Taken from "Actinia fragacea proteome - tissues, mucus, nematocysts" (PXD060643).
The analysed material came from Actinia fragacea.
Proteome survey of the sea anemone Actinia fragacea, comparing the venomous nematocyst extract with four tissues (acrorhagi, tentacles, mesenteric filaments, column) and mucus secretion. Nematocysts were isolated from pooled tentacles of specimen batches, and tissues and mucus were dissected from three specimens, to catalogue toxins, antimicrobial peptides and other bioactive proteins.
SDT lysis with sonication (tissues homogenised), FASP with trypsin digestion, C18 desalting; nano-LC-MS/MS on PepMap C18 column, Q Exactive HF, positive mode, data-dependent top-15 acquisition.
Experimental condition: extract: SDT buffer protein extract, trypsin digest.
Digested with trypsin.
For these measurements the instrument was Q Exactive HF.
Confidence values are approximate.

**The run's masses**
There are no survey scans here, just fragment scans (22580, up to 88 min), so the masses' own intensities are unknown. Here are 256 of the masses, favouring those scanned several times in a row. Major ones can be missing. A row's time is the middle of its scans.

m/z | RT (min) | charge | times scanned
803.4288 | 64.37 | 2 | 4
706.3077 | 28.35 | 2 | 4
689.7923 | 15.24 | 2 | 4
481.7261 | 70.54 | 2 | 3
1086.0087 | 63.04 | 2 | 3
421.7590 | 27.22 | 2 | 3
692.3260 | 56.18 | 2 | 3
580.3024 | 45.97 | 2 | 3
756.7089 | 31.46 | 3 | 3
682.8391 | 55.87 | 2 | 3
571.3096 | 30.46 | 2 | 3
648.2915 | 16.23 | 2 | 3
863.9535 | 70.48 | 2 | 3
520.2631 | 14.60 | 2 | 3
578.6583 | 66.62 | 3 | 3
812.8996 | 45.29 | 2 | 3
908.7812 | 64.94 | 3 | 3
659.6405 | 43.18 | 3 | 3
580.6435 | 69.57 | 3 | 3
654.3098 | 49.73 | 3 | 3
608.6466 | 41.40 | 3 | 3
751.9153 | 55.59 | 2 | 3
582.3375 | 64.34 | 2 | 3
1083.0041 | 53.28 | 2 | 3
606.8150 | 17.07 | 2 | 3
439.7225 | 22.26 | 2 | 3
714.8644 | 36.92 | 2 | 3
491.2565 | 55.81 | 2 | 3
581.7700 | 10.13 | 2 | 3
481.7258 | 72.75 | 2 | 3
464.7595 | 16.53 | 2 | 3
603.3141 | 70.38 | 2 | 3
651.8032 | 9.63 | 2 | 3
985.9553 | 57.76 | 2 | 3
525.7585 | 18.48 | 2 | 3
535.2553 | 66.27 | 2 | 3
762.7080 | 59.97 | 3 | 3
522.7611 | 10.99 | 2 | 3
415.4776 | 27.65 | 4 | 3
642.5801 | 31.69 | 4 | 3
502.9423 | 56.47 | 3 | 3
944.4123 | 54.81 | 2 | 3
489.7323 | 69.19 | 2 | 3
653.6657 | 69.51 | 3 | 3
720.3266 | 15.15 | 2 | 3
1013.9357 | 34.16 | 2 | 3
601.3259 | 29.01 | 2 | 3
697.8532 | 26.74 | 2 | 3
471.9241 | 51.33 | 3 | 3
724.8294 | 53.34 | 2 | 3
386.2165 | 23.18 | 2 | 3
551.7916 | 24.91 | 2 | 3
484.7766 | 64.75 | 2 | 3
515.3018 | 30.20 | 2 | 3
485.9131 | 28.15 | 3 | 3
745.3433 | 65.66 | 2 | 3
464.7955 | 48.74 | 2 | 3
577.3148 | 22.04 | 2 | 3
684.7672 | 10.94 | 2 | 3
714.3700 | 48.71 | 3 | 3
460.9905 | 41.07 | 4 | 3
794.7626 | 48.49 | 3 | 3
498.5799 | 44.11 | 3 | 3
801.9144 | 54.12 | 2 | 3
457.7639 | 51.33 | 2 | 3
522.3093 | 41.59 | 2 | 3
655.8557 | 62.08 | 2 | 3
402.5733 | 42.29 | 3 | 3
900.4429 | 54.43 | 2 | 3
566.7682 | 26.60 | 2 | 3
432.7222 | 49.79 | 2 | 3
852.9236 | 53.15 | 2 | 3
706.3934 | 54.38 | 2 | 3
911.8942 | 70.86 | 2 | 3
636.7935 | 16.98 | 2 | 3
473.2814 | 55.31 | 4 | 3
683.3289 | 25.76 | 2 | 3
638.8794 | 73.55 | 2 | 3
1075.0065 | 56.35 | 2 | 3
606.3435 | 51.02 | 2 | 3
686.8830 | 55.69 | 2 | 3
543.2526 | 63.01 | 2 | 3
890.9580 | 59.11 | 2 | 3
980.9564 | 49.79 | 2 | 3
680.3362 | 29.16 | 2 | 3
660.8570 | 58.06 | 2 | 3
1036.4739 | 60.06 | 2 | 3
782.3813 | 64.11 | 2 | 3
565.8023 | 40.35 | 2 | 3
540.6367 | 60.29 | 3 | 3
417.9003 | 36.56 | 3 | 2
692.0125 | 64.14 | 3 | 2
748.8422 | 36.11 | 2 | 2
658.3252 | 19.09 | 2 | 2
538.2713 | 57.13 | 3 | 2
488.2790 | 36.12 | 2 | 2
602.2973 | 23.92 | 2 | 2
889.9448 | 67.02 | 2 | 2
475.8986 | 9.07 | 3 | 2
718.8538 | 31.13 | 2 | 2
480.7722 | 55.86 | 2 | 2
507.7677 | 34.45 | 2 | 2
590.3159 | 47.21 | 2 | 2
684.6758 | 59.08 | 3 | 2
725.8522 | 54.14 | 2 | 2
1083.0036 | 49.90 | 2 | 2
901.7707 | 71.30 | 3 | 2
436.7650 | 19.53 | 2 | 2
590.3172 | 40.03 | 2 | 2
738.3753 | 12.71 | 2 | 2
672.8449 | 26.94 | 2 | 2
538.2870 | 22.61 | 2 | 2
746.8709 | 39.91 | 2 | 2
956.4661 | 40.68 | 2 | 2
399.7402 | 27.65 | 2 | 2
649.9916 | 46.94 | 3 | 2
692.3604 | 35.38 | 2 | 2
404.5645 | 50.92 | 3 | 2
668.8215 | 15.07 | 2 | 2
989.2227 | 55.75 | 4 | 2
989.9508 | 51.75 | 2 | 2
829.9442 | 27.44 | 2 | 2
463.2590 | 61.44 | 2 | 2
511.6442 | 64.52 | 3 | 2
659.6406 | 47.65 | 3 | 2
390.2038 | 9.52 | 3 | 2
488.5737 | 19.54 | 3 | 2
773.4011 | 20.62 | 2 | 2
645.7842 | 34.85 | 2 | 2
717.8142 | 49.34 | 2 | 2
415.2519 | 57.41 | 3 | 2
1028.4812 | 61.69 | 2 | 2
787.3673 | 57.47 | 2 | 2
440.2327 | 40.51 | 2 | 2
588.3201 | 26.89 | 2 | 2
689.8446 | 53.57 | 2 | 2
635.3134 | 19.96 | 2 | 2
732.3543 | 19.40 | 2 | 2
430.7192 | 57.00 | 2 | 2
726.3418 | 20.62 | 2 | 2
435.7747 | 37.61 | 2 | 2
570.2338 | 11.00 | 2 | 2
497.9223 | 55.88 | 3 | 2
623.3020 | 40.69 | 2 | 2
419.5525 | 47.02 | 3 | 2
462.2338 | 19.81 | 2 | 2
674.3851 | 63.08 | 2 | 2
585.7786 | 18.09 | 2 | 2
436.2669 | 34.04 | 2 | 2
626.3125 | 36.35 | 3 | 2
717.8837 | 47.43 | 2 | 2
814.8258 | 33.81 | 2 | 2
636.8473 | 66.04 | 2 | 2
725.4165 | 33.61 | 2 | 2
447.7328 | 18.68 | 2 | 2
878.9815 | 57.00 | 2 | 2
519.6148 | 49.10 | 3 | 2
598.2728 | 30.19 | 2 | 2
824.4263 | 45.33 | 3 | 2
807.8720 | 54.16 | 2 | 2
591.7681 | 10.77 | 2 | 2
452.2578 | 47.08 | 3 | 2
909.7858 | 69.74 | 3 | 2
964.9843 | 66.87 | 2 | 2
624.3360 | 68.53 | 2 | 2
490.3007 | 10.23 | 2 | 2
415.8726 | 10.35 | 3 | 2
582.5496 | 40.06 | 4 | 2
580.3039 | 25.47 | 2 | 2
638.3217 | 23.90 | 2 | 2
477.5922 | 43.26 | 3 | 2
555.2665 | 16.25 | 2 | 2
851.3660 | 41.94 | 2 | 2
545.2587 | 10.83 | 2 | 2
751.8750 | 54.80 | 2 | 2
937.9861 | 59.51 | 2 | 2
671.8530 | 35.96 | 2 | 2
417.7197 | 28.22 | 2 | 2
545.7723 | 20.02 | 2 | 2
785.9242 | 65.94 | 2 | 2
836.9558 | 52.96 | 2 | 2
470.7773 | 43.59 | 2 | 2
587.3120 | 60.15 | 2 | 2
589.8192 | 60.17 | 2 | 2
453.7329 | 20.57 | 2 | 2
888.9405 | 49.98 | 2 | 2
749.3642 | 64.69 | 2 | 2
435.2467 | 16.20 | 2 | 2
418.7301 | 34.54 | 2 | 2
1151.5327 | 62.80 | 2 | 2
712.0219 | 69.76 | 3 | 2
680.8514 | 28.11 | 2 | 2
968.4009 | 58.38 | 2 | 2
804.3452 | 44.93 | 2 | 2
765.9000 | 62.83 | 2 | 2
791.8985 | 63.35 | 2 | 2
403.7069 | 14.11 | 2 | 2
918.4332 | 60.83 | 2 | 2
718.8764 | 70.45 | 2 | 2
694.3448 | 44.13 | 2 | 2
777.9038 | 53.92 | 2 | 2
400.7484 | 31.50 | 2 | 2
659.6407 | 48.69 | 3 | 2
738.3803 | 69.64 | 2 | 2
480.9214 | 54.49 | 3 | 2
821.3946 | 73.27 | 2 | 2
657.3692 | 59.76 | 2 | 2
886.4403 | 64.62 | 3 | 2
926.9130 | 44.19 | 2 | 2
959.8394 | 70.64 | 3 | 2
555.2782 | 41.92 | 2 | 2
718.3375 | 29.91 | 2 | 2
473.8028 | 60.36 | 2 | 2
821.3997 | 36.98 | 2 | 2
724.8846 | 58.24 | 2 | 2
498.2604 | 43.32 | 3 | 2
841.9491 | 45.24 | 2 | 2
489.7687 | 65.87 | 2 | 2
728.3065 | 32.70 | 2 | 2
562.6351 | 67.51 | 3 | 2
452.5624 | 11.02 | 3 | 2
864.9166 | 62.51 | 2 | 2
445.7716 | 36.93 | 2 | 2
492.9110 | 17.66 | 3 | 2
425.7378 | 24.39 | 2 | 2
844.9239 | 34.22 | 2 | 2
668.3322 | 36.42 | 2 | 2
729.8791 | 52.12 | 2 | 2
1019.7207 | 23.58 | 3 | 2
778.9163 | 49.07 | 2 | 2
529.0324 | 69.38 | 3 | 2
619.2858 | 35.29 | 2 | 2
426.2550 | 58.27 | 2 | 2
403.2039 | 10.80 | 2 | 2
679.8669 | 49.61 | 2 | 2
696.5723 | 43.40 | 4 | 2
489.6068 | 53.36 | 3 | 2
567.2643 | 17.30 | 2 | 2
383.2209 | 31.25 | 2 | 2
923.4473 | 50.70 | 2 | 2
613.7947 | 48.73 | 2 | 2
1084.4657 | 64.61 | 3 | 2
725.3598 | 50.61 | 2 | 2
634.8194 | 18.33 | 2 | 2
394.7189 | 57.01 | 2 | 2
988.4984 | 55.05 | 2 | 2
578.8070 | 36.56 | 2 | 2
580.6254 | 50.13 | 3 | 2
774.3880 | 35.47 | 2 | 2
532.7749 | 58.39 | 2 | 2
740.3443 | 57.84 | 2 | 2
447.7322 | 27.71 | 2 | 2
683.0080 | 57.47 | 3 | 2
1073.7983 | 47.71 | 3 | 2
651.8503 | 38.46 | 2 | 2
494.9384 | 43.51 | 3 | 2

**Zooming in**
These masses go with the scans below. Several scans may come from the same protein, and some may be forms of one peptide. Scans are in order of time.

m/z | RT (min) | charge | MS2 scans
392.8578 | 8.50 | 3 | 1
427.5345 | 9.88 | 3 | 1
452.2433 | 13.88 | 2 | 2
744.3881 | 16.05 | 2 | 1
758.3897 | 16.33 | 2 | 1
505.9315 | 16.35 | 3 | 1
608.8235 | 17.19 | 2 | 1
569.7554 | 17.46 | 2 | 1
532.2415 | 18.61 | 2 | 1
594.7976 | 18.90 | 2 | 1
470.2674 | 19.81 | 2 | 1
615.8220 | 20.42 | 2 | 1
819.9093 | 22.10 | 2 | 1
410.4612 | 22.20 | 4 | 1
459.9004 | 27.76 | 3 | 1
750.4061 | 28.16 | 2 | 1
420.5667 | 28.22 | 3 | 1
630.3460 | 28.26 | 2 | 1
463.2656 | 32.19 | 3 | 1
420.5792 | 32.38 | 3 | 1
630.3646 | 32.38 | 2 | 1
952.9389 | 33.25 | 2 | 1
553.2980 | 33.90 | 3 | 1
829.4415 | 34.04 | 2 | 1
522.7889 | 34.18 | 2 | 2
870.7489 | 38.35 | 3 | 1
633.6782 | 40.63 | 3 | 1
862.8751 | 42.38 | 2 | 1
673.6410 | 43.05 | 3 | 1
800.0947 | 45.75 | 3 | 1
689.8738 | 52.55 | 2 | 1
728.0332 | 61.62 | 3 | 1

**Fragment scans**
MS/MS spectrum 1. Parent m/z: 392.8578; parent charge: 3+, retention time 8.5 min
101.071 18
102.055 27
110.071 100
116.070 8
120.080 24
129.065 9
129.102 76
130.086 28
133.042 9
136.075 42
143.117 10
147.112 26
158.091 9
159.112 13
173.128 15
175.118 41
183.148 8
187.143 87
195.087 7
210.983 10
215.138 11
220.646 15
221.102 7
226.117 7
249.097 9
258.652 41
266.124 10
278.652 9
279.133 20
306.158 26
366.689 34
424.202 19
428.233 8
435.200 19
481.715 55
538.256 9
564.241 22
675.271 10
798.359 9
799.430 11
Possible sequences:
1. TLDDTDAGGRR - 99%
Protein: Rootletin-like isoform X2 (LOC116290534, A0A6P8HLA1, Actinia tenebrosa)
Fragment annotation: 175.12 -> y1; 258.65 -> y5++; 366.69 -> y7++; 424.20 -> y8++; 481.72 -> y9++; 538.26 -> y10++; 215.14 -> b2; 158.09 -> y1-NH3; 428.23 -> y4-NH3; 187.14 -> a2

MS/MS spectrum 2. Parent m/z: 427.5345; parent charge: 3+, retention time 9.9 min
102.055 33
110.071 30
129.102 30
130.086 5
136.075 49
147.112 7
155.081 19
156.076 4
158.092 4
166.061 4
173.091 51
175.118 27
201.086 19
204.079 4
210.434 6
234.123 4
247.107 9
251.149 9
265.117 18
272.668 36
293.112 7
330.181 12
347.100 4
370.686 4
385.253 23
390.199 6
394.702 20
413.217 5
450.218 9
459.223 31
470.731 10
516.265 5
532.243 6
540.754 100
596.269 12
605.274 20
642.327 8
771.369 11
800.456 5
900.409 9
Possible sequences:
1. AEYEEDNRVR - 99%
Protein: Rootletin-like isoform X2 (LOC116290534, A0A6P8HLA1, Actinia tenebrosa)
Fragment annotation: 175.12 -> y1; 272.67 -> y4++; 330.18 -> y5++; 394.70 -> y6++; 459.22 -> y7++; 540.75 -> y8++; 605.27 -> y9++; 201.09 -> b2; 158.09 -> y1-NH3; 642.33 -> y5-NH3; 771.37 -> y6-NH3; 900.41 -> y7-NH3; 450.22 -> y7-H2O++; 532.24 -> y8-NH3++; 596.27 -> y9-H2O++; 173.09 -> a2; 265.12 -> int(EY-CO); 293.11 -> int(EY); 102.06 -> immonium E; 136.08 -> immonium Y

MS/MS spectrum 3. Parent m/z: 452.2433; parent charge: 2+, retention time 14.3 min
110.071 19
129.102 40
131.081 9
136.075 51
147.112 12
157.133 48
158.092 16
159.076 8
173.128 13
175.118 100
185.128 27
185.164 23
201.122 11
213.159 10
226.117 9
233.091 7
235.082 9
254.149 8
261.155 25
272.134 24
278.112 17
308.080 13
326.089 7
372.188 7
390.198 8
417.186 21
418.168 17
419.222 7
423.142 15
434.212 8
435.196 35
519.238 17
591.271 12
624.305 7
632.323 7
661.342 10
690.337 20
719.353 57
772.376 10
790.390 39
Possible sequences:
1. IASLEENK - 99%
Protein: Rootletin-like isoform X2 (LOC116290534, A0A6P8HLA1, Actinia tenebrosa)
Fragment annotation: 147.11 -> y1; 261.16 -> y2; 390.20 -> y3; 519.24 -> y4; 632.32 -> y5; 719.35 -> y6; 790.39 -> y7; 185.13 -> b2; 129.10 -> y1-H2O; 372.19 -> y3-H2O; 772.38 -> y7-H2O; 254.15 -> b3-H2O; 157.13 -> a2

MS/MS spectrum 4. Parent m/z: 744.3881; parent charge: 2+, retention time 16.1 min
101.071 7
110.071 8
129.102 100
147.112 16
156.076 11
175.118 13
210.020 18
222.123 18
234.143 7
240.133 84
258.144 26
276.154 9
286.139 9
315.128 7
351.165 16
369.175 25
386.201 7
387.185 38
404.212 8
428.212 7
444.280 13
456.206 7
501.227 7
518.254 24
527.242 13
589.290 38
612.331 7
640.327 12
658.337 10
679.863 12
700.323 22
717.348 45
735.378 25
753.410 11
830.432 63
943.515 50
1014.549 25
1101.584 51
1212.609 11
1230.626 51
Possible sequences:
1. EKESALLQANQEK - 99%
Protein: Rootletin-like isoform X2 (LOC116290534, A0A6P8HLA1, Actinia tenebrosa)
Fragment annotation: 147.11 -> y1; 276.15 -> y2; 404.21 -> y3; 518.25 -> y4; 589.29 -> y5; 717.35 -> y6; 830.43 -> y7; 943.52 -> y8; 1014.55 -> y9; 1101.58 -> y10; 1230.63 -> y11; 679.86 -> y12++; 258.14 -> b2; 387.19 -> b3; 658.34 -> b6; 1212.61 -> b11; 129.10 -> y1-H2O; 386.20 -> y3-H2O; 501.23 -> y4-NH3; 700.32 -> y6-NH3; 240.13 -> b2-H2O; 369.18 -> b3-H2O; 456.21 -> b4-H2O; 527.24 -> b5-H2O; 640.33 -> b6-H2O; 753.41 -> b7-H2O; 735.38 -> precursor-H2O++; 101.07 -> immonium Q

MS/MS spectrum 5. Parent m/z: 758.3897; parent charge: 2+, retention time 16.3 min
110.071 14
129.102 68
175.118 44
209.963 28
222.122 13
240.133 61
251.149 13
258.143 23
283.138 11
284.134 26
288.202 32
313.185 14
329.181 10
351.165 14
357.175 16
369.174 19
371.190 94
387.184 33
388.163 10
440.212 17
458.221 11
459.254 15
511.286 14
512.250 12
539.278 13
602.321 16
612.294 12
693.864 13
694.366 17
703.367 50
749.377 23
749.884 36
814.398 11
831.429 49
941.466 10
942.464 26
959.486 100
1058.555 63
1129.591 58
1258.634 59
Possible sequences:
1. EKEAVQQTANELR - 99%
Protein: Rootletin-like isoform X2 (LOC116290534, A0A6P8HLA1, Actinia tenebrosa)
Fragment annotation: 175.12 -> y1; 288.20 -> y2; 602.32 -> y5; 703.37 -> y6; 831.43 -> y7; 959.49 -> y8; 1058.56 -> y9; 1129.59 -> y10; 1258.63 -> y11; 693.86 -> y12++; 258.14 -> b2; 387.18 -> b3; 458.22 -> b4; 814.40 -> y7-NH3; 941.47 -> y8-H2O; 942.46 -> y8-NH3; 240.13 -> b2-H2O; 369.17 -> b3-H2O; 440.21 -> b4-H2O; 539.28 -> b5-H2O; 749.38 -> precursor-H2O++; 749.88 -> precursor-NH3++; 329.18 -> int(KEA); 357.18 -> int(NEL); 694.37 -> y12++ 13C

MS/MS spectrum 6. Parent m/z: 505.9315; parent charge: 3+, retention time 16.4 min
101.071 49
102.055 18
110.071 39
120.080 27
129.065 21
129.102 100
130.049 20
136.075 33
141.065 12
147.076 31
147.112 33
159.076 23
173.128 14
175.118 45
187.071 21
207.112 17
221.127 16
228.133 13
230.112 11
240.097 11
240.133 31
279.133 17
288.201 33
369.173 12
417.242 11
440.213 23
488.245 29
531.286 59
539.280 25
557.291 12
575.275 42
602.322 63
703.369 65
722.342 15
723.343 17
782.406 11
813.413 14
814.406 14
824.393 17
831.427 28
Same neutral mass as scan 5, in a different charge state and at about the same time. The peaks in common include that scan's y1, y2, y5, y6 and y7.
Possible sequences:
1. EKEAVQQTANELR - 99%
Protein: Rootletin-like isoform X2 (LOC116290534, A0A6P8HLA1, Actinia tenebrosa)
Fragment annotation: 175.12 -> y1; 288.20 -> y2; 417.24 -> y3; 531.29 -> y4; 602.32 -> y5; 703.37 -> y6; 831.43 -> y7; 557.29 -> b5; 813.41 -> b7; 814.41 -> y7-NH3; 240.13 -> b2-H2O; 369.17 -> b3-H2O; 440.21 -> b4-H2O; 539.28 -> b5-H2O; 102.06 -> a1; 228.13 -> int(VQ); 230.11 -> int(QT); 101.07 -> immonium Q

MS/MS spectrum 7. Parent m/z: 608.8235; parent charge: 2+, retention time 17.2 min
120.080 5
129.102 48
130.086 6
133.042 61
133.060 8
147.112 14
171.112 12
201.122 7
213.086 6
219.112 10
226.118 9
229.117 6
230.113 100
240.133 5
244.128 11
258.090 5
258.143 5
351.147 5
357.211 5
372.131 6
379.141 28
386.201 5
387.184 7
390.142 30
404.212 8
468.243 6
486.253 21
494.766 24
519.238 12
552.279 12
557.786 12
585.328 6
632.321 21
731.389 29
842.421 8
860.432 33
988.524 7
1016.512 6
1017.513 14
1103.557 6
Possible sequences:
1. LDKEVLDQEK - 99%
Protein: Rootletin-like isoform X2 (LOC116290534, A0A6P8HLA1, Actinia tenebrosa)
Fragment annotation: 147.11 -> y1; 404.21 -> y3; 519.24 -> y4; 632.32 -> y5; 731.39 -> y6; 860.43 -> y7; 988.52 -> y8; 494.77 -> y8++; 1103.56 -> y9; 552.28 -> y9++; 229.12 -> b2; 357.21 -> b3; 486.25 -> b4; 129.10 -> y1-H2O; 130.09 -> y1-NH3; 258.14 -> y2-H2O; 386.20 -> y3-H2O; 387.18 -> y3-NH3; 842.42 -> y7-H2O; 468.24 -> b4-H2O; 201.12 -> a2

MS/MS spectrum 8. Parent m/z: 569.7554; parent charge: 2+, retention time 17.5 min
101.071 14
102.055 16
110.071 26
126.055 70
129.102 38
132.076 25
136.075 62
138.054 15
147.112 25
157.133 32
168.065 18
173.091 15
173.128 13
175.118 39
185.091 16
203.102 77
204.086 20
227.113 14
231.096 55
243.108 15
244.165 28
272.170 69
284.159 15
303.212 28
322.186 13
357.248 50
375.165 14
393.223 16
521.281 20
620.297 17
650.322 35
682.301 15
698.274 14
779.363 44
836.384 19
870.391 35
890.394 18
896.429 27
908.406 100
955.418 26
Possible sequences:
1. TEEEEQAFR - 99%
Protein: Rootletin-like isoform X2 (LOC116290534, A0A6P8HLA1, Actinia tenebrosa)
Fragment annotation: 175.12 -> y1; 322.19 -> y2; 393.22 -> y3; 521.28 -> y4; 650.32 -> y5; 779.36 -> y6; 908.41 -> y7; 231.10 -> b2; 890.39 -> y7-H2O; 203.10 -> a2; 101.07 -> immonium Q; 102.06 -> immonium E

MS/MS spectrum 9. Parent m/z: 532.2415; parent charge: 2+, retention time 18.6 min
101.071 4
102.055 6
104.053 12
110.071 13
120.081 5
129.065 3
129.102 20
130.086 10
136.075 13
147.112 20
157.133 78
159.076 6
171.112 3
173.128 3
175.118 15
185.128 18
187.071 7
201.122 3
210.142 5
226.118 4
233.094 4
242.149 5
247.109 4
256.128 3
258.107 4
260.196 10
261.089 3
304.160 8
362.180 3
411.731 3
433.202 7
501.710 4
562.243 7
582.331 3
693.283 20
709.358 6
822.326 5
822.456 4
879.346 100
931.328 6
Possible sequences:
1. AIGEMEEER - 99%
Protein: Rootletin-like isoform X2 (LOC116290534, A0A6P8HLA1, Actinia tenebrosa)
Fragment annotation: 175.12 -> y1; 304.16 -> y2; 433.20 -> y3; 562.24 -> y4; 693.28 -> y5; 822.33 -> y6; 879.35 -> y7; 185.13 -> b2; 242.15 -> b3; 157.13 -> a2; 159.08 -> int(GE-CO); 171.11 -> int(IG); 187.07 -> int(GE); 233.09 -> int(EM-CO); 261.09 -> int(EM); 102.06 -> immonium E; 104.05 -> immonium M

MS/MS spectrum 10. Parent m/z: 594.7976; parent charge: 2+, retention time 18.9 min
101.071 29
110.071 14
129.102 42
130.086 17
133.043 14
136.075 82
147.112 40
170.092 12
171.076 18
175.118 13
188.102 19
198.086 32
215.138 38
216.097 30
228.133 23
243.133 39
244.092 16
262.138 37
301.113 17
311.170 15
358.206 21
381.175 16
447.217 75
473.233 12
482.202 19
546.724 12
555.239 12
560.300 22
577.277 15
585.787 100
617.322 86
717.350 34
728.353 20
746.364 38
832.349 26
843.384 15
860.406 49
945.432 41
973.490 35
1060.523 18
Possible sequences:
1. QSLNEGLGQDK - 99%
Protein: Rootletin-like isoform X2 (LOC116290534, A0A6P8HLA1, Actinia tenebrosa)
Fragment annotation: 147.11 -> y1; 262.14 -> y2; 447.22 -> y4; 560.30 -> y5; 617.32 -> y6; 746.36 -> y7; 860.41 -> y8; 973.49 -> y9; 1060.52 -> y10; 216.10 -> b2; 129.10 -> y1-H2O; 130.09 -> y1-NH3; 728.35 -> y7-H2O; 843.38 -> y8-NH3; 198.09 -> b2-H2O; 311.17 -> b3-H2O; 555.24 -> b5-NH3; 101.07 -> a1; 188.10 -> a2; 585.79 -> precursor-H2O++; 228.13 -> int(LN); 244.09 -> int(NE); 301.11 -> int(NEG)

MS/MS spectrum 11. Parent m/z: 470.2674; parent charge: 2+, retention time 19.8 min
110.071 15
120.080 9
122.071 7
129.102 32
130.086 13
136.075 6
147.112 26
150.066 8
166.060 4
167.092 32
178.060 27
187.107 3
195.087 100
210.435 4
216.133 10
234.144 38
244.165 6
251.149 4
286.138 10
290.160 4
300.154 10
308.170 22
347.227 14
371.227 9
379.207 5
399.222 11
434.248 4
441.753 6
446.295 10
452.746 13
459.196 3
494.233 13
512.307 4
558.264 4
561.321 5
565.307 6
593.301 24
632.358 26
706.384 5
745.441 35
Possible sequences:
1. GHLADVLSK - 99%
Protein: Rootletin-like isoform X2 (LOC116290534, A0A6P8HLA1, Actinia tenebrosa)
Fragment annotation: 147.11 -> y1; 234.14 -> y2; 347.23 -> y3; 446.30 -> y4; 561.32 -> y5; 632.36 -> y6; 745.44 -> y7; 441.75 -> y8++; 195.09 -> b2; 308.17 -> b3; 379.21 -> b4; 494.23 -> b5; 593.30 -> b6; 706.38 -> b7; 129.10 -> y1-H2O; 130.09 -> y1-NH3; 216.13 -> y2-H2O; 290.16 -> b3-H2O; 167.09 -> a2; 565.31 -> a6; 251.15 -> int(HL); 286.14 -> int(ADV); 300.15 -> int(LAD); 399.22 -> int(LADV); 110.07 -> immonium H

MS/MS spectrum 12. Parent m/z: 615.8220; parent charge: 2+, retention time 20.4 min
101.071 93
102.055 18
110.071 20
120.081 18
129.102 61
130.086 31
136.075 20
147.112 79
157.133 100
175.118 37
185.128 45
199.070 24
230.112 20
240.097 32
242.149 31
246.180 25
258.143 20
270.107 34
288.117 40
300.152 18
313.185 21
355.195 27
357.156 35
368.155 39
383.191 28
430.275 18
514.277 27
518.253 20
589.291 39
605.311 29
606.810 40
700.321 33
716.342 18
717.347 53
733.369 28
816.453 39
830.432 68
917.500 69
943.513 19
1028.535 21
Against scan 4, this peptide measures about 257.13 Da lighter. Recurring here: scan 4's y1, y4, y5, y6, y7 and y8.
Possible sequences:
1. ESALLQANQEK - 99%
Protein: Rootletin-like isoform X2 (LOC116290534, A0A6P8HLA1, Actinia tenebrosa)
Fragment annotation: 147.11 -> y1; 518.25 -> y4; 589.29 -> y5; 717.35 -> y6; 830.43 -> y7; 943.51 -> y8; 288.12 -> b3; 129.10 -> y1-H2O; 130.09 -> y1-NH3; 258.14 -> y2-H2O; 700.32 -> y6-NH3; 199.07 -> b2-H2O; 270.11 -> b3-H2O; 383.19 -> b4-H2O; 102.06 -> a1; 606.81 -> precursor-H2O++; 157.13 -> int(AL-CO); 185.13 -> int(AL); 242.15 -> int(LQ); 313.19 -> int(LQA); 101.07 -> immonium Q

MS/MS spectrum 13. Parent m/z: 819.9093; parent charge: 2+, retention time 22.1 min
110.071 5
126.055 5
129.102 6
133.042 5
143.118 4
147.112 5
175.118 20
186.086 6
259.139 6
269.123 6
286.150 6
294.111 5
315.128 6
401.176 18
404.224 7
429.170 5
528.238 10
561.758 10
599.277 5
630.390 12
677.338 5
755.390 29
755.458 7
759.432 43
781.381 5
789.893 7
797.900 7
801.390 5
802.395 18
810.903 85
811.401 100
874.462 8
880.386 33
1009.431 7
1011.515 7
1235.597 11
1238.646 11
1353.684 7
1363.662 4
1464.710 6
Possible sequences:
1. ERDNLHDELIQTR - 90%
Protein: Rootletin-like isoform X2 (LOC116290534, A0A6P8HLA1, Actinia tenebrosa)
Fragment annotation: 175.12 -> y1; 404.22 -> y3; 630.39 -> y5; 759.43 -> y6; 874.46 -> y7; 1011.52 -> y8; 1238.65 -> y10; 677.34 -> y11++; 755.39 -> y12++; 286.15 -> b2; 401.18 -> b3; 880.39 -> b7; 1009.43 -> b8; 561.76 -> b9++; 1235.60 -> b10; 1363.66 -> b11; 1464.71 -> b12; 259.14 -> y2-NH3; 269.12 -> b2-NH3; 810.90 -> precursor-H2O++; 811.40 -> precursor-NH3++; 110.07 -> immonium H

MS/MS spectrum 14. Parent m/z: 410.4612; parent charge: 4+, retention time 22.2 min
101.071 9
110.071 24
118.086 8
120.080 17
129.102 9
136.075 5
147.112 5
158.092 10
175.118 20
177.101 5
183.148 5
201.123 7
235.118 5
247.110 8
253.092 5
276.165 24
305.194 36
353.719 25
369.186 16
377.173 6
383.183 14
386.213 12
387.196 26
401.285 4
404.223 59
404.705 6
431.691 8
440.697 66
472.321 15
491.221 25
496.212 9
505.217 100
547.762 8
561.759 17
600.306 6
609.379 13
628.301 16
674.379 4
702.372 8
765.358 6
The same neutral mass as scan 13, in a different charge state and at about the same time. The peaks in common include that scan's b9++, y1 and y3.
Possible sequences:
1. ERDNLHDELIQTR - 99%
Protein: Rootletin-like isoform X2 (LOC116290534, A0A6P8HLA1, Actinia tenebrosa)
Fragment annotation: 175.12 -> y1; 276.17 -> y2; 404.22 -> y3; 628.30 -> b5; 765.36 -> b6; 383.18 -> b6++; 440.70 -> b7++; 505.22 -> b8++; 561.76 -> b9++; 158.09 -> y1-NH3; 386.21 -> y3-H2O; 387.20 -> y3-NH3; 431.69 -> b7-H2O++; 496.21 -> b8-H2O++; 600.31 -> a5; 253.09 -> int(HD); 101.07 -> immonium Q; 110.07 -> immonium H

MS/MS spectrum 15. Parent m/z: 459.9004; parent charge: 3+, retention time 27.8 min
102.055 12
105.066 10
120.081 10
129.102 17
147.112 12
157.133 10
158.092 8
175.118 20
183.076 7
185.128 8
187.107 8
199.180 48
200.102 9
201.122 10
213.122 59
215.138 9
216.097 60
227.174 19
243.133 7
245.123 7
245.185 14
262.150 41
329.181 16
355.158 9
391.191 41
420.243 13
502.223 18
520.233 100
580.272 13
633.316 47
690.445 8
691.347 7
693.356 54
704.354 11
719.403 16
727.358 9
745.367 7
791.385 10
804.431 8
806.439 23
Possible sequences:
1. EKDLTSALEESR - 99%
Protein: Rootletin-like isoform X2 (LOC116290534, A0A6P8HLA1, Actinia tenebrosa)
Fragment annotation: 175.12 -> y1; 262.15 -> y2; 391.19 -> y3; 520.23 -> y4; 633.32 -> y5; 704.35 -> y6; 791.39 -> y7; 745.37 -> b7; 158.09 -> y1-NH3; 245.12 -> y2-NH3; 502.22 -> y4-H2O; 355.16 -> b3-H2O; 727.36 -> b7-H2O; 102.06 -> a1; 157.13 -> int(AL-CO); 185.13 -> int(AL); 215.14 -> int(LT); 243.13 -> int(LE)

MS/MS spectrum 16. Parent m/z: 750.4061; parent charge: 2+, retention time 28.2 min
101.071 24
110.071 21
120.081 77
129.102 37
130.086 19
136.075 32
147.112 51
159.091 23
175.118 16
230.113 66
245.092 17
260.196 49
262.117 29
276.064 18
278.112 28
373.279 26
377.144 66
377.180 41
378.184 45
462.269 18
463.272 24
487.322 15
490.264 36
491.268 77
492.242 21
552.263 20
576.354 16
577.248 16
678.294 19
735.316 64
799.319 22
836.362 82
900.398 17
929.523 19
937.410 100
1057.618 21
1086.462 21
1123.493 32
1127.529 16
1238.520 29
Possible sequences:
1. ANQEKEEAINILK - 99%
Protein: Rootletin-like isoform X2 (LOC116290534, A0A6P8HLA1, Actinia tenebrosa)
Fragment annotation: 147.11 -> y1; 260.20 -> y2; 373.28 -> y3; 487.32 -> y4; 929.52 -> y8; 1057.62 -> y9; 900.40 -> b8; 1127.53 -> b10; 129.10 -> y1-H2O; 130.09 -> y1-NH3; 101.07 -> immonium Q

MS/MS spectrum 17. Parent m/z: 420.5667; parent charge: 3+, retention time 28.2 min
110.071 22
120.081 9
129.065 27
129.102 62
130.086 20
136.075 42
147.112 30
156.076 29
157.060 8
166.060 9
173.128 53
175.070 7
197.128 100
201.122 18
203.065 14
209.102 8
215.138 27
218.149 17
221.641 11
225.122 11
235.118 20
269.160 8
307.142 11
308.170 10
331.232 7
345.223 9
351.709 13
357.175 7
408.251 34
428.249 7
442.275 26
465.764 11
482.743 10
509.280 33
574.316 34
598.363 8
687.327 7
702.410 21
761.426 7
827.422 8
Possible sequences:
1. EISDLKDQLAK - 99%
Protein: Rootletin-like isoform X2 (LOC116290534, A0A6P8HLA1, Actinia tenebrosa)
Fragment annotation: 147.11 -> y1; 218.15 -> y2; 331.23 -> y3; 574.32 -> y5; 702.41 -> y6; 351.71 -> y6++; 408.25 -> y7++; 465.76 -> y8++; 509.28 -> y9++; 129.10 -> y1-H2O; 130.09 -> y1-NH3; 201.12 -> y2-NH3; 225.12 -> b2-H2O; 215.14 -> a2; 357.18 -> int(DQL)

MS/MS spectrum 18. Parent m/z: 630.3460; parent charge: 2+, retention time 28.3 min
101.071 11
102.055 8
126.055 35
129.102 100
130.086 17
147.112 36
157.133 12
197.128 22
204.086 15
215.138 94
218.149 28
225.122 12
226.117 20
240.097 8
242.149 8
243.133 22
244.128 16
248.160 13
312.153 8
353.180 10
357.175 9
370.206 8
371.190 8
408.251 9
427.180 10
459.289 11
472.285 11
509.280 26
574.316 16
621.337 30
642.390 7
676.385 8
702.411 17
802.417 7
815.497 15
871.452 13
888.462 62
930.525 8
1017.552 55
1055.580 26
The same neutral mass as scan 17, in a different charge state and at about the same time. Shared peaks include that scan's y1, y2, y5, y6, y7++ and y9++.
Possible sequences:
1. EISDLKDQLAK - 99%
Protein: Rootletin-like isoform X2 (LOC116290534, A0A6P8HLA1, Actinia tenebrosa)
Fragment annotation: 147.11 -> y1; 218.15 -> y2; 459.29 -> y4; 574.32 -> y5; 702.41 -> y6; 815.50 -> y7; 408.25 -> y7++; 930.53 -> y8; 1017.55 -> y9; 509.28 -> y9++; 243.13 -> b2; 129.10 -> y1-H2O; 130.09 -> y1-NH3; 225.12 -> b2-H2O; 312.15 -> b3-H2O; 427.18 -> b4-H2O; 102.06 -> a1; 215.14 -> a2; 621.34 -> precursor-H2O++; 242.15 -> int(QL); 244.13 -> int(KD); 357.18 -> int(DQL); 101.07 -> immonium Q

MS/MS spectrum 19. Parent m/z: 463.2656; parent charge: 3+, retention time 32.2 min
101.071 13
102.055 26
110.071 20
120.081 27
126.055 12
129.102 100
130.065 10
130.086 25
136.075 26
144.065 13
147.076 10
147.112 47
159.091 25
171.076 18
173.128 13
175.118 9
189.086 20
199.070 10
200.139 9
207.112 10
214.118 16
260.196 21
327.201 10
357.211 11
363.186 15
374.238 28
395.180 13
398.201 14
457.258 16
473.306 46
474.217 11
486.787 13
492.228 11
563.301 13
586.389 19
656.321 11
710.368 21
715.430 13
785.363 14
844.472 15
Possible sequences:
1. QSSLKEEIVNLK - 99%
Protein: Rootletin-like isoform X2 (LOC116290534, A0A6P8HLA1, Actinia tenebrosa)
Fragment annotation: 147.11 -> y1; 260.20 -> y2; 374.24 -> y3; 473.31 -> y4; 586.39 -> y5; 715.43 -> y6; 844.47 -> y7; 486.79 -> y8++; 129.10 -> y1-H2O; 130.09 -> y1-NH3; 357.21 -> y3-NH3; 199.07 -> b2-NH3; 398.20 -> b4-H2O; 656.32 -> b6-NH3; 785.36 -> b7-NH3; 101.07 -> a1; 457.26 -> precursor-H2O+++; 214.12 -> int(VN); 327.20 -> int(IVN); 102.06 -> immonium E

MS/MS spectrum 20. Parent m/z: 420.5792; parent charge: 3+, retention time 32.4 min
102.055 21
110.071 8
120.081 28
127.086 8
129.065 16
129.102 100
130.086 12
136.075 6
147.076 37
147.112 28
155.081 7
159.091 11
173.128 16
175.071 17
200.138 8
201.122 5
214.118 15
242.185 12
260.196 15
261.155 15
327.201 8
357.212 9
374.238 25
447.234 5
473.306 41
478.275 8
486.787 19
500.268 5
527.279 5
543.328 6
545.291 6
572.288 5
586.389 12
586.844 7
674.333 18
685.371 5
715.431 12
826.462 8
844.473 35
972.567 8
Against scan 19, this peptide measures about 128.06 Da lighter. Shared peaks include that scan's y1, y2, y3, y4, y5, y6, y7 and y8++.
Possible sequences:
1. SSLKEEIVNLK - 99%
Protein: Rootletin-like isoform X2 (LOC116290534, A0A6P8HLA1, Actinia tenebrosa)
Fragment annotation: 147.11 -> y1; 260.20 -> y2; 374.24 -> y3; 473.31 -> y4; 586.39 -> y5; 715.43 -> y6; 844.47 -> y7; 972.57 -> y8; 486.79 -> y8++; 543.33 -> y9++; 586.84 -> y10++; 175.07 -> b2; 545.29 -> b5; 674.33 -> b6; 129.10 -> y1-H2O; 130.09 -> y1-NH3; 242.19 -> y2-H2O; 357.21 -> y3-NH3; 826.46 -> y7-H2O; 478.28 -> y8-NH3++; 527.28 -> b5-H2O; 147.08 -> a2; 173.13 -> int(SL-CO); 201.12 -> int(SL); 214.12 -> int(VN); 327.20 -> int(IVN); 500.27 -> int(LKEE); 102.06 -> immonium E

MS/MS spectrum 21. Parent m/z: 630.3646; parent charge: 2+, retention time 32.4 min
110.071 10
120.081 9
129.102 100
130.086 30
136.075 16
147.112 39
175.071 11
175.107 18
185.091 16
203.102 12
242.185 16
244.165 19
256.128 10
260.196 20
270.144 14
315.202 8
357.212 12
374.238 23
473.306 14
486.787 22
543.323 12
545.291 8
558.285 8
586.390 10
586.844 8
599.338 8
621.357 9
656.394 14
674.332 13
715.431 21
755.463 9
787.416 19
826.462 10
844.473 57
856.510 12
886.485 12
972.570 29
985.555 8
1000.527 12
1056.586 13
The same neutral mass as scan 20, at another charge and at about the same time. The peaks in common include that scan's y3, y4, y5, y6, y7, y8, y8++ and y10++.
Possible sequences:
1. SSLKEEIVNLK - 99%
Protein: Rootletin-like isoform X2 (LOC116290534, A0A6P8HLA1, Actinia tenebrosa)
Fragment annotation: 147.11 -> y1; 260.20 -> y2; 374.24 -> y3; 473.31 -> y4; 586.39 -> y5; 715.43 -> y6; 844.47 -> y7; 972.57 -> y8; 486.79 -> y8++; 586.84 -> y10++; 175.07 -> b2; 545.29 -> b5; 674.33 -> b6; 787.42 -> b7; 886.49 -> b8; 1000.53 -> b9; 129.10 -> y1-H2O; 130.09 -> y1-NH3; 242.19 -> y2-H2O; 357.21 -> y3-NH3; 826.46 -> y7-H2O; 270.14 -> b3-H2O; 621.36 -> precursor-H2O++

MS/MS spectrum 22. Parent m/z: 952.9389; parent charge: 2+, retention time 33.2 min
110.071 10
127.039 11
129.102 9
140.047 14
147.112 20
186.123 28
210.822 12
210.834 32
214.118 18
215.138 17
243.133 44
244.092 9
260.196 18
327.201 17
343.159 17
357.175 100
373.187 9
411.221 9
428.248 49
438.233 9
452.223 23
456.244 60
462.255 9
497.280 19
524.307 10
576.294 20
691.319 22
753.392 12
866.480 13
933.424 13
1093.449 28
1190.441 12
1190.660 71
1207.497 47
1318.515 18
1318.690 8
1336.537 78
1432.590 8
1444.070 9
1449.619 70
Possible sequences:
1. LENVIENC[Carbamidomethyl]NQDNSDLK - 99%
Protein: Rootletin-like isoform X2 (LOC116290534, A0A6P8HLA1, Actinia tenebrosa)
Fragment annotation: 147.11 -> y1; 260.20 -> y2; 462.26 -> y4; 576.29 -> y5; 691.32 -> y6; 933.42 -> y8; 1093.45 -> y9; 1207.50 -> y10; 1336.54 -> y11; 1449.62 -> y12; 243.13 -> b2; 357.18 -> b3; 456.24 -> b4; 129.10 -> y1-H2O; 1318.52 -> y11-H2O; 1432.59 -> y12-NH3; 438.23 -> b4-H2O; 215.14 -> a2; 428.25 -> a4; 186.12 -> int(NV-CO); 214.12 -> int(NV); 244.09 -> int(EN); 327.20 -> int(NVI); 343.16 -> int(ENV)

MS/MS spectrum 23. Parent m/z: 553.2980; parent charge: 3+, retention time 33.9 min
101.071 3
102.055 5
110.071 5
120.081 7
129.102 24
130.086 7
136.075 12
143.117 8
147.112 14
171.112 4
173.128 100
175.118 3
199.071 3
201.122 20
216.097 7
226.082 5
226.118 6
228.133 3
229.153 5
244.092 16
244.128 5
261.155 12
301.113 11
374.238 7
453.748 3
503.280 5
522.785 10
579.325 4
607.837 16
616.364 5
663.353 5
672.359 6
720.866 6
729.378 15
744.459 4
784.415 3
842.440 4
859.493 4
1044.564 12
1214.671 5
Possible sequences:
1. SLNEGLGQDKLELNK - 99%
Protein: Rootletin-like isoform X2 (LOC116290534, A0A6P8HLA1, Actinia tenebrosa)
Fragment annotation: 147.11 -> y1; 261.16 -> y2; 374.24 -> y3; 503.28 -> y4; 616.36 -> y5; 744.46 -> y6; 859.49 -> y7; 1044.56 -> y9; 522.79 -> y9++; 579.33 -> y10++; 1214.67 -> y11; 607.84 -> y11++; 672.36 -> y12++; 729.38 -> y13++; 201.12 -> b2; 129.10 -> y1-H2O; 130.09 -> y1-NH3; 244.13 -> y2-NH3; 663.35 -> y12-H2O++; 720.87 -> y13-NH3++; 173.13 -> a2; 143.12 -> int(GL-CO); 171.11 -> int(GL); 216.10 -> int(NE-CO); 226.08 -> int(NE-H2O); 228.13 -> int(LN); 244.09 -> int(NE); 301.11 -> int(NEG); 101.07 -> immonium Q; 102.06 -> immonium E

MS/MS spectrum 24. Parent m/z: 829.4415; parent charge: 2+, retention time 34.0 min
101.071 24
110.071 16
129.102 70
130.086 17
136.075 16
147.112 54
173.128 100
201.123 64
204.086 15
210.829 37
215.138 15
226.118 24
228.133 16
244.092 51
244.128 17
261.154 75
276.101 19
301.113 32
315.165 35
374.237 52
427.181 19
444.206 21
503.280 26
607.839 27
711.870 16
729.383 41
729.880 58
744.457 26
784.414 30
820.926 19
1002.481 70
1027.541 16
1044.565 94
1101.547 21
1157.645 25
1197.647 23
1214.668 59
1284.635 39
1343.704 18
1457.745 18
Same neutral mass as scan 23, in a different charge state and at about the same time. The peaks in common include scan 23's y2, y3, y4, y6, y9, y11, y11++ and y13++.
Possible sequences:
1. SLNEGLGQDKLELNK - 99%
Protein: Rootletin-like isoform X2 (LOC116290534, A0A6P8HLA1, Actinia tenebrosa)
Fragment annotation: 147.11 -> y1; 261.15 -> y2; 374.24 -> y3; 503.28 -> y4; 744.46 -> y6; 1044.57 -> y9; 1157.65 -> y10; 1214.67 -> y11; 607.84 -> y11++; 1343.70 -> y12; 1457.75 -> y13; 729.38 -> y13++; 201.12 -> b2; 315.17 -> b3; 444.21 -> b4; 1284.64 -> b12; 129.10 -> y1-H2O; 130.09 -> y1-NH3; 244.13 -> y2-NH3; 1027.54 -> y9-NH3; 1197.65 -> y11-NH3; 427.18 -> b4-NH3; 173.13 -> a2; 820.93 -> precursor-NH3++; 228.13 -> int(LN); 244.09 -> int(NE); 301.11 -> int(NEG); 101.07 -> immonium Q; 729.88 -> y13++ 13C

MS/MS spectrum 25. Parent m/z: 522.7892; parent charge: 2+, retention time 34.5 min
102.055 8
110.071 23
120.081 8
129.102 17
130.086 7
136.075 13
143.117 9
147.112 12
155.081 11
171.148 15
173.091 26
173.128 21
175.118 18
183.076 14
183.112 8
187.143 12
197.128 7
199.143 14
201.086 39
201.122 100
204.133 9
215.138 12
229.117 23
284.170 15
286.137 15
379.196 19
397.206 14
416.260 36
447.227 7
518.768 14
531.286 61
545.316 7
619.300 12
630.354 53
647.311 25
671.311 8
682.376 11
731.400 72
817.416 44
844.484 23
Possible sequences:
1. EALTVDLQR - 99%
Protein: Rootletin-like isoform X2 (LOC116290534, A0A6P8HLA1, Actinia tenebrosa)
Fragment annotation: 175.12 -> y1; 416.26 -> y3; 531.29 -> y4; 630.35 -> y5; 731.40 -> y6; 844.48 -> y7; 201.09 -> b2; 183.08 -> b2-H2O; 397.21 -> b4-H2O; 102.06 -> a1; 173.09 -> a2; 173.13 -> int(TV-CO); 183.11 -> int(TV-H2O); 187.14 -> int(LT-CO); 197.13 -> int(LT-H2O); 201.12 -> int(TV); 215.14 -> int(LT); 229.12 -> int(DL)

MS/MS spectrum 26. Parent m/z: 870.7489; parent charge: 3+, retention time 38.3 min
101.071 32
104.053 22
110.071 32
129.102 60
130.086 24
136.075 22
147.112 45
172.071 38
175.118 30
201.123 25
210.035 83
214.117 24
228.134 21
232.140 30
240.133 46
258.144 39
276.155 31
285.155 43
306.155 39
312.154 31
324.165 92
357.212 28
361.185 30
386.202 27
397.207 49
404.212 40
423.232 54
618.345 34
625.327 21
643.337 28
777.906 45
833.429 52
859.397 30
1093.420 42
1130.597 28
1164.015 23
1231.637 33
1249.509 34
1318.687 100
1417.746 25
Possible sequences:
1. EKVTELSMSLNDSNNNSQTLQEK via the M+1 peak - 40%
2. EKVTELSMSLNDSNNN[Deamidated]SQTLQEK - 20%
3. EKVTELSMSLN[Deamidated]DSNNNSQTLQEK - 15%
4. EKVTELSMSLNDSN[Deamidated]NNSQTLQEK - 10%
A deamidated peptide is hard to tell from a heavier isotope of the unmodified one.
Protein: Rootletin-like isoform X2 (LOC116290534, A0A6P8HLA1, Actinia tenebrosa)
Fragment annotation (first sequence): 147.11 -> y1; 276.16 -> y2; 404.21 -> y3; 618.35 -> y5; 833.43 -> y7; 258.14 -> b2; 357.21 -> b3; 129.10 -> y1-H2O; 130.09 -> y1-NH3; 386.20 -> y3-H2O; 240.13 -> b2-H2O; 101.07 -> immonium Q; 104.05 -> immonium M

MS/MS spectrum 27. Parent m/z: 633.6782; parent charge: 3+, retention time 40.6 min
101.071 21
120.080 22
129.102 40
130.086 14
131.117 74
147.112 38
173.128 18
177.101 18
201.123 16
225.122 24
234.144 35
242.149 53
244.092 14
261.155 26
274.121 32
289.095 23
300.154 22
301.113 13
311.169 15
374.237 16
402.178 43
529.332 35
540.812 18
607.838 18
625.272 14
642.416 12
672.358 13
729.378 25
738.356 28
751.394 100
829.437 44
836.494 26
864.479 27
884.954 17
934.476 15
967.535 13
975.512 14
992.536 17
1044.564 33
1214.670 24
Relative to scan 23, this peptide measures about 241.14 Da heavier. Shared peaks include that scan's y1, y2, y3, y9, y11, y11++, y12++ and y13++.
Possible sequences:
1. LQSLNEGLGQDKLELNK - 99%
Protein: Rootletin-like isoform X2 (LOC116290534, A0A6P8HLA1, Actinia tenebrosa)
Fragment annotation: 147.11 -> y1; 261.16 -> y2; 374.24 -> y3; 1044.56 -> y9; 1214.67 -> y11; 607.84 -> y11++; 672.36 -> y12++; 729.38 -> y13++; 829.44 -> y15++; 242.15 -> b2; 129.10 -> y1-H2O; 130.09 -> y1-NH3; 884.95 -> y16-NH3++; 225.12 -> b2-NH3; 311.17 -> b3-H2O; 300.15 -> int(EGL); 301.11 -> int(NEG); 101.07 -> immonium Q

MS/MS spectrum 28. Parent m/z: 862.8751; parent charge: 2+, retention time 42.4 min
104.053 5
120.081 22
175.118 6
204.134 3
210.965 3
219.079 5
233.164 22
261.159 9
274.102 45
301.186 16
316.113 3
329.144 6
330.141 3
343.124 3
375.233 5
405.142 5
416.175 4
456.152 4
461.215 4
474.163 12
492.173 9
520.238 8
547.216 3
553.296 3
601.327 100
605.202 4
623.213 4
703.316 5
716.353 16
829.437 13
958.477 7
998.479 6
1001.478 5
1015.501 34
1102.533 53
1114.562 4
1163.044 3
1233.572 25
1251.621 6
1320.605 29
Possible sequences:
1. TGDMSMSGEIDPETVR - 99%
Protein: Rootletin-like isoform X2 (LOC116290534, A0A6P8HLA1, Actinia tenebrosa)
Fragment annotation: 175.12 -> y1; 375.23 -> y3; 601.33 -> y5; 716.35 -> y6; 829.44 -> y7; 958.48 -> y8; 1015.50 -> y9; 1102.53 -> y10; 1233.57 -> y11; 1320.61 -> y12; 274.10 -> b3; 405.14 -> b4; 492.17 -> b5; 623.21 -> b6; 998.48 -> y9-NH3; 474.16 -> b5-H2O; 605.20 -> b6-H2O; 219.08 -> int(MS); 104.05 -> immonium M

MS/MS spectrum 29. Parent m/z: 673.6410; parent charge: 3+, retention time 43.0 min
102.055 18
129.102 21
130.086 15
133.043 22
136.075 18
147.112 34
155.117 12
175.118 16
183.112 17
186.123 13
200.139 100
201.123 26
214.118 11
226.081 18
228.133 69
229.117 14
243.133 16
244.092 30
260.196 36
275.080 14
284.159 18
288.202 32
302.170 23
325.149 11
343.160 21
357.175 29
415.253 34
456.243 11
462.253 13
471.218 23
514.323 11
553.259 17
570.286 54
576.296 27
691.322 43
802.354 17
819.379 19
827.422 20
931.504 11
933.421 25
Against scan 22, the neutral mass is about 114.04 Da heavier. Recurring here: scan 22's y1, y2, y4, y5, y6 and y8. Shifted by that mass: scan 22's b2 to 357.18 (b3 here), b3 to 471.22 (b4 here), b4 to 570.29 (b5 here).
Possible sequences:
1. NLENVIENC[Carbamidomethyl]NQDNSDLK - 99%
Protein: Rootletin-like isoform X2 (LOC116290534, A0A6P8HLA1, Actinia tenebrosa)
Fragment annotation: 147.11 -> y1; 260.20 -> y2; 462.25 -> y4; 576.30 -> y5; 691.32 -> y6; 819.38 -> y7; 933.42 -> y8; 228.13 -> b2; 357.18 -> b3; 471.22 -> b4; 570.29 -> b5; 129.10 -> y1-H2O; 130.09 -> y1-NH3; 802.35 -> y7-NH3; 553.26 -> b5-NH3; 200.14 -> a2; 186.12 -> int(NV-CO); 201.12 -> int(DL-CO); 214.12 -> int(NV); 226.08 -> int(EN-H2O); 229.12 -> int(DL); 243.13 -> int(LE); 244.09 -> int(EN); 275.08 -> int(NC[Carbamidomethyl]); 325.15 -> int(ENV-H2O); 343.16 -> int(ENV); 456.24 -> int(LENV); 102.06 -> immonium E; 133.04 -> immonium C(cam)

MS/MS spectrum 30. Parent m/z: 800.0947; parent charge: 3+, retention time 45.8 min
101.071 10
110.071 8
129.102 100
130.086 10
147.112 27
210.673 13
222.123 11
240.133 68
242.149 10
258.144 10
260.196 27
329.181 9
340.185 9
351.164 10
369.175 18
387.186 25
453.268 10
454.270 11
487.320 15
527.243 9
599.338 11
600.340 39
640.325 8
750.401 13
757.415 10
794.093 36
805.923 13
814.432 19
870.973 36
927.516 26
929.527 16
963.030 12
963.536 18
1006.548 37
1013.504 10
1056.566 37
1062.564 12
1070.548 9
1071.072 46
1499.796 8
Against scan 16, this peptide measures about 898.46 Da heavier. The peaks in common include scan 16's y1, y2, y4 and y8.
Possible sequences:
1. EKESALLQANQEKEEAINILK - 90%
Protein: Rootletin-like isoform X2 (LOC116290534, A0A6P8HLA1, Actinia tenebrosa)
Fragment annotation: 147.11 -> y1; 260.20 -> y2; 487.32 -> y4; 929.53 -> y8; 1499.80 -> y13; 750.40 -> y13++; 814.43 -> y14++; 870.97 -> y15++; 927.52 -> y16++; 963.03 -> y17++; 1006.55 -> y18++; 1071.07 -> y19++; 258.14 -> b2; 387.19 -> b3; 1013.50 -> b18++; 129.10 -> y1-H2O; 130.09 -> y1-NH3; 805.92 -> y14-NH3++; 1062.56 -> y19-NH3++; 240.13 -> b2-H2O; 369.18 -> b3-H2O; 527.24 -> b5-H2O; 640.33 -> b6-H2O; 794.09 -> precursor-H2O+++; 242.15 -> int(LQ); 101.07 -> immonium Q; 963.54 -> y17++ 13C

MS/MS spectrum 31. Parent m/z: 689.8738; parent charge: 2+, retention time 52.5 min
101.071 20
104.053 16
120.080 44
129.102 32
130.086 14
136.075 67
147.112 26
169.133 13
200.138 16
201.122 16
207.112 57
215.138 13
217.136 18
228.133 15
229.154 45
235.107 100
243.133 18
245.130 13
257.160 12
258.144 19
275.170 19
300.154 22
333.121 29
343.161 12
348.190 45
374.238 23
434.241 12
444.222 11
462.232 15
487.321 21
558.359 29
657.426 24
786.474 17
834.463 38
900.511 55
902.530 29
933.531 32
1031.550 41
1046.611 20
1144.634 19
Possible sequences:
1. YALMNEVALVQK - 99%
Protein: Rootletin-like isoform X2 (LOC116290534, A0A6P8HLA1, Actinia tenebrosa)
Fragment annotation: 147.11 -> y1; 275.17 -> y2; 374.24 -> y3; 487.32 -> y4; 558.36 -> y5; 657.43 -> y6; 786.47 -> y7; 900.51 -> y8; 1031.55 -> y9; 1144.63 -> y10; 235.11 -> b2; 348.19 -> b3; 129.10 -> y1-H2O; 130.09 -> y1-NH3; 257.16 -> y2-H2O; 258.14 -> y2-NH3; 207.11 -> a2; 200.14 -> int(VQ-CO); 217.14 -> int(LM-CO); 228.13 -> int(VQ); 245.13 -> int(LM); 300.15 -> int(EVA); 343.16 -> int(NEV); 101.07 -> immonium Q; 104.05 -> immonium M; 136.08 -> immonium Y

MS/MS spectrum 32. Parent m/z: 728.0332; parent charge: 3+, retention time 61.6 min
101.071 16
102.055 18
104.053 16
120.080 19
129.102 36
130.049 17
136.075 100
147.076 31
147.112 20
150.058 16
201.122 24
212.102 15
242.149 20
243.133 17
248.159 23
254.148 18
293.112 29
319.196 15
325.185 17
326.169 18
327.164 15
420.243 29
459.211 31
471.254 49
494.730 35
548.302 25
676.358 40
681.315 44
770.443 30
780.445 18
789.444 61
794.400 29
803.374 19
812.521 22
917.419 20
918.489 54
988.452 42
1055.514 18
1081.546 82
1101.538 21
Possible sequences:
1. SEKESLENALYELQQTATK - 99%
Protein: Rootletin-like isoform X2 (LOC116290534, A0A6P8HLA1, Actinia tenebrosa)
Fragment annotation: 147.11 -> y1; 248.16 -> y2; 319.20 -> y3; 420.24 -> y4; 548.30 -> y5; 676.36 -> y6; 789.44 -> y7; 918.49 -> y8; 1081.55 -> y9; 803.37 -> b7; 917.42 -> b8; 459.21 -> b8++; 988.45 -> b9; 494.73 -> b9++; 1101.54 -> b10; 129.10 -> y1-H2O; 327.16 -> b3-H2O; 201.12 -> int(SL); 242.15 -> int(LQ); 243.13 -> int(LE); 293.11 -> int(YE); 471.25 -> int(LQQT); 101.07 -> immonium Q; 102.06 -> immonium E; 136.08 -> immonium Y

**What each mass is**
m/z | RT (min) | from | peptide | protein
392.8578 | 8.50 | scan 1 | TLDDTDAGGRR | Rootletin-like isoform X2 (A0A6P8HLA1)
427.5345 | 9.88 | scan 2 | AEYEEDNRVR | Rootletin-like isoform X2 (A0A6P8HLA1)
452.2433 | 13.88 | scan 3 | IASLEENK | Rootletin-like isoform X2 (A0A6P8HLA1)
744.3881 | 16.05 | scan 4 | EKESALLQANQEK | Rootletin-like isoform X2 (A0A6P8HLA1)
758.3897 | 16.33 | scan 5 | EKEAVQQTANELR | Rootletin-like isoform X2 (A0A6P8HLA1)
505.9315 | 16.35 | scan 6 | EKEAVQQTANELR | Rootletin-like isoform X2 (A0A6P8HLA1)
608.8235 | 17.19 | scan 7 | LDKEVLDQEK | Rootletin-like isoform X2 (A0A6P8HLA1)
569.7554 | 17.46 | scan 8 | TEEEEQAFR | Rootletin-like isoform X2 (A0A6P8HLA1)
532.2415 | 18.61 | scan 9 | AIGEMEEER | Rootletin-like isoform X2 (A0A6P8HLA1)
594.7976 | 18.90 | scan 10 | QSLNEGLGQDK | Rootletin-like isoform X2 (A0A6P8HLA1)
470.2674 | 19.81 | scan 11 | GHLADVLSK | Rootletin-like isoform X2 (A0A6P8HLA1)
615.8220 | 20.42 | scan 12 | ESALLQANQEK | Rootletin-like isoform X2 (A0A6P8HLA1)
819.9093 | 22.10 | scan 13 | ERDNLHDELIQTR | Rootletin-like isoform X2 (A0A6P8HLA1)
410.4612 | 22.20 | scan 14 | ERDNLHDELIQTR | Rootletin-like isoform X2 (A0A6P8HLA1)
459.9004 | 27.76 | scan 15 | EKDLTSALEESR | Rootletin-like isoform X2 (A0A6P8HLA1)
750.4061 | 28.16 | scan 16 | ANQEKEEAINILK | Rootletin-like isoform X2 (A0A6P8HLA1)
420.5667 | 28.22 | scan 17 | EISDLKDQLAK | Rootletin-like isoform X2 (A0A6P8HLA1)
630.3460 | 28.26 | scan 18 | EISDLKDQLAK | Rootletin-like isoform X2 (A0A6P8HLA1)
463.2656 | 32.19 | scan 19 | QSSLKEEIVNLK | Rootletin-like isoform X2 (A0A6P8HLA1)
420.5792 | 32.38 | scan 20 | SSLKEEIVNLK | Rootletin-like isoform X2 (A0A6P8HLA1)
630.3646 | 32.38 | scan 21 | SSLKEEIVNLK | Rootletin-like isoform X2 (A0A6P8HLA1)
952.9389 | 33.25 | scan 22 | LENVIENC[Carbamidomethyl]NQDNSDLK | Rootletin-like isoform X2 (A0A6P8HLA1)
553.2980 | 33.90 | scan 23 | SLNEGLGQDKLELNK | Rootletin-like isoform X2 (A0A6P8HLA1)
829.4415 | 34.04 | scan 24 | SLNEGLGQDKLELNK | Rootletin-like isoform X2 (A0A6P8HLA1)
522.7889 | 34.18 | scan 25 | EALTVDLQR | Rootletin-like isoform X2 (A0A6P8HLA1)
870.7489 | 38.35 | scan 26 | EKVTELSMSLNDSNNNSQTLQEK via the M+1 peak (uncertain) | Rootletin-like isoform X2 (A0A6P8HLA1)
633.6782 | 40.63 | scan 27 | LQSLNEGLGQDKLELNK | Rootletin-like isoform X2 (A0A6P8HLA1)
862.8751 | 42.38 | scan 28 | TGDMSMSGEIDPETVR | Rootletin-like isoform X2 (A0A6P8HLA1)
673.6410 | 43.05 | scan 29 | NLENVIENC[Carbamidomethyl]NQDNSDLK | Rootletin-like isoform X2 (A0A6P8HLA1)
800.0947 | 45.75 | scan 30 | EKESALLQANQEKEEAINILK | Rootletin-like isoform X2 (A0A6P8HLA1)
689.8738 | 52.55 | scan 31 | YALMNEVALVQK | Rootletin-like isoform X2 (A0A6P8HLA1)
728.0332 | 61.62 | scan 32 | SEKESLENALYELQQTATK | Rootletin-like isoform X2 (A0A6P8HLA1)

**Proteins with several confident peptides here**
- Scans 1, 2, 3, 4, 5, 6, 7, 8, 9, 10, 11, 12, 13, 14, 15, 16, 17, 18, 19, 20, 21, 22, 23, 24, 25, 26, 27, 28, 29, 30, 31 and 32: 27 peptides of Rootletin-like isoform X2 (LOC116290534, A0A6P8HLA1, Actinia tenebrosa). These scans cover residues 704-715, 723-741, 770-786, 871-883, 933-951, 971-979, 1030-1050, 1065-1076, 1240-1252, 1276-1283, 1331-1341, 1382-1403, 1415-1431, 1512-1522, 1535-1550, 1580-1588 and 1759-1790 of its 2150 residues.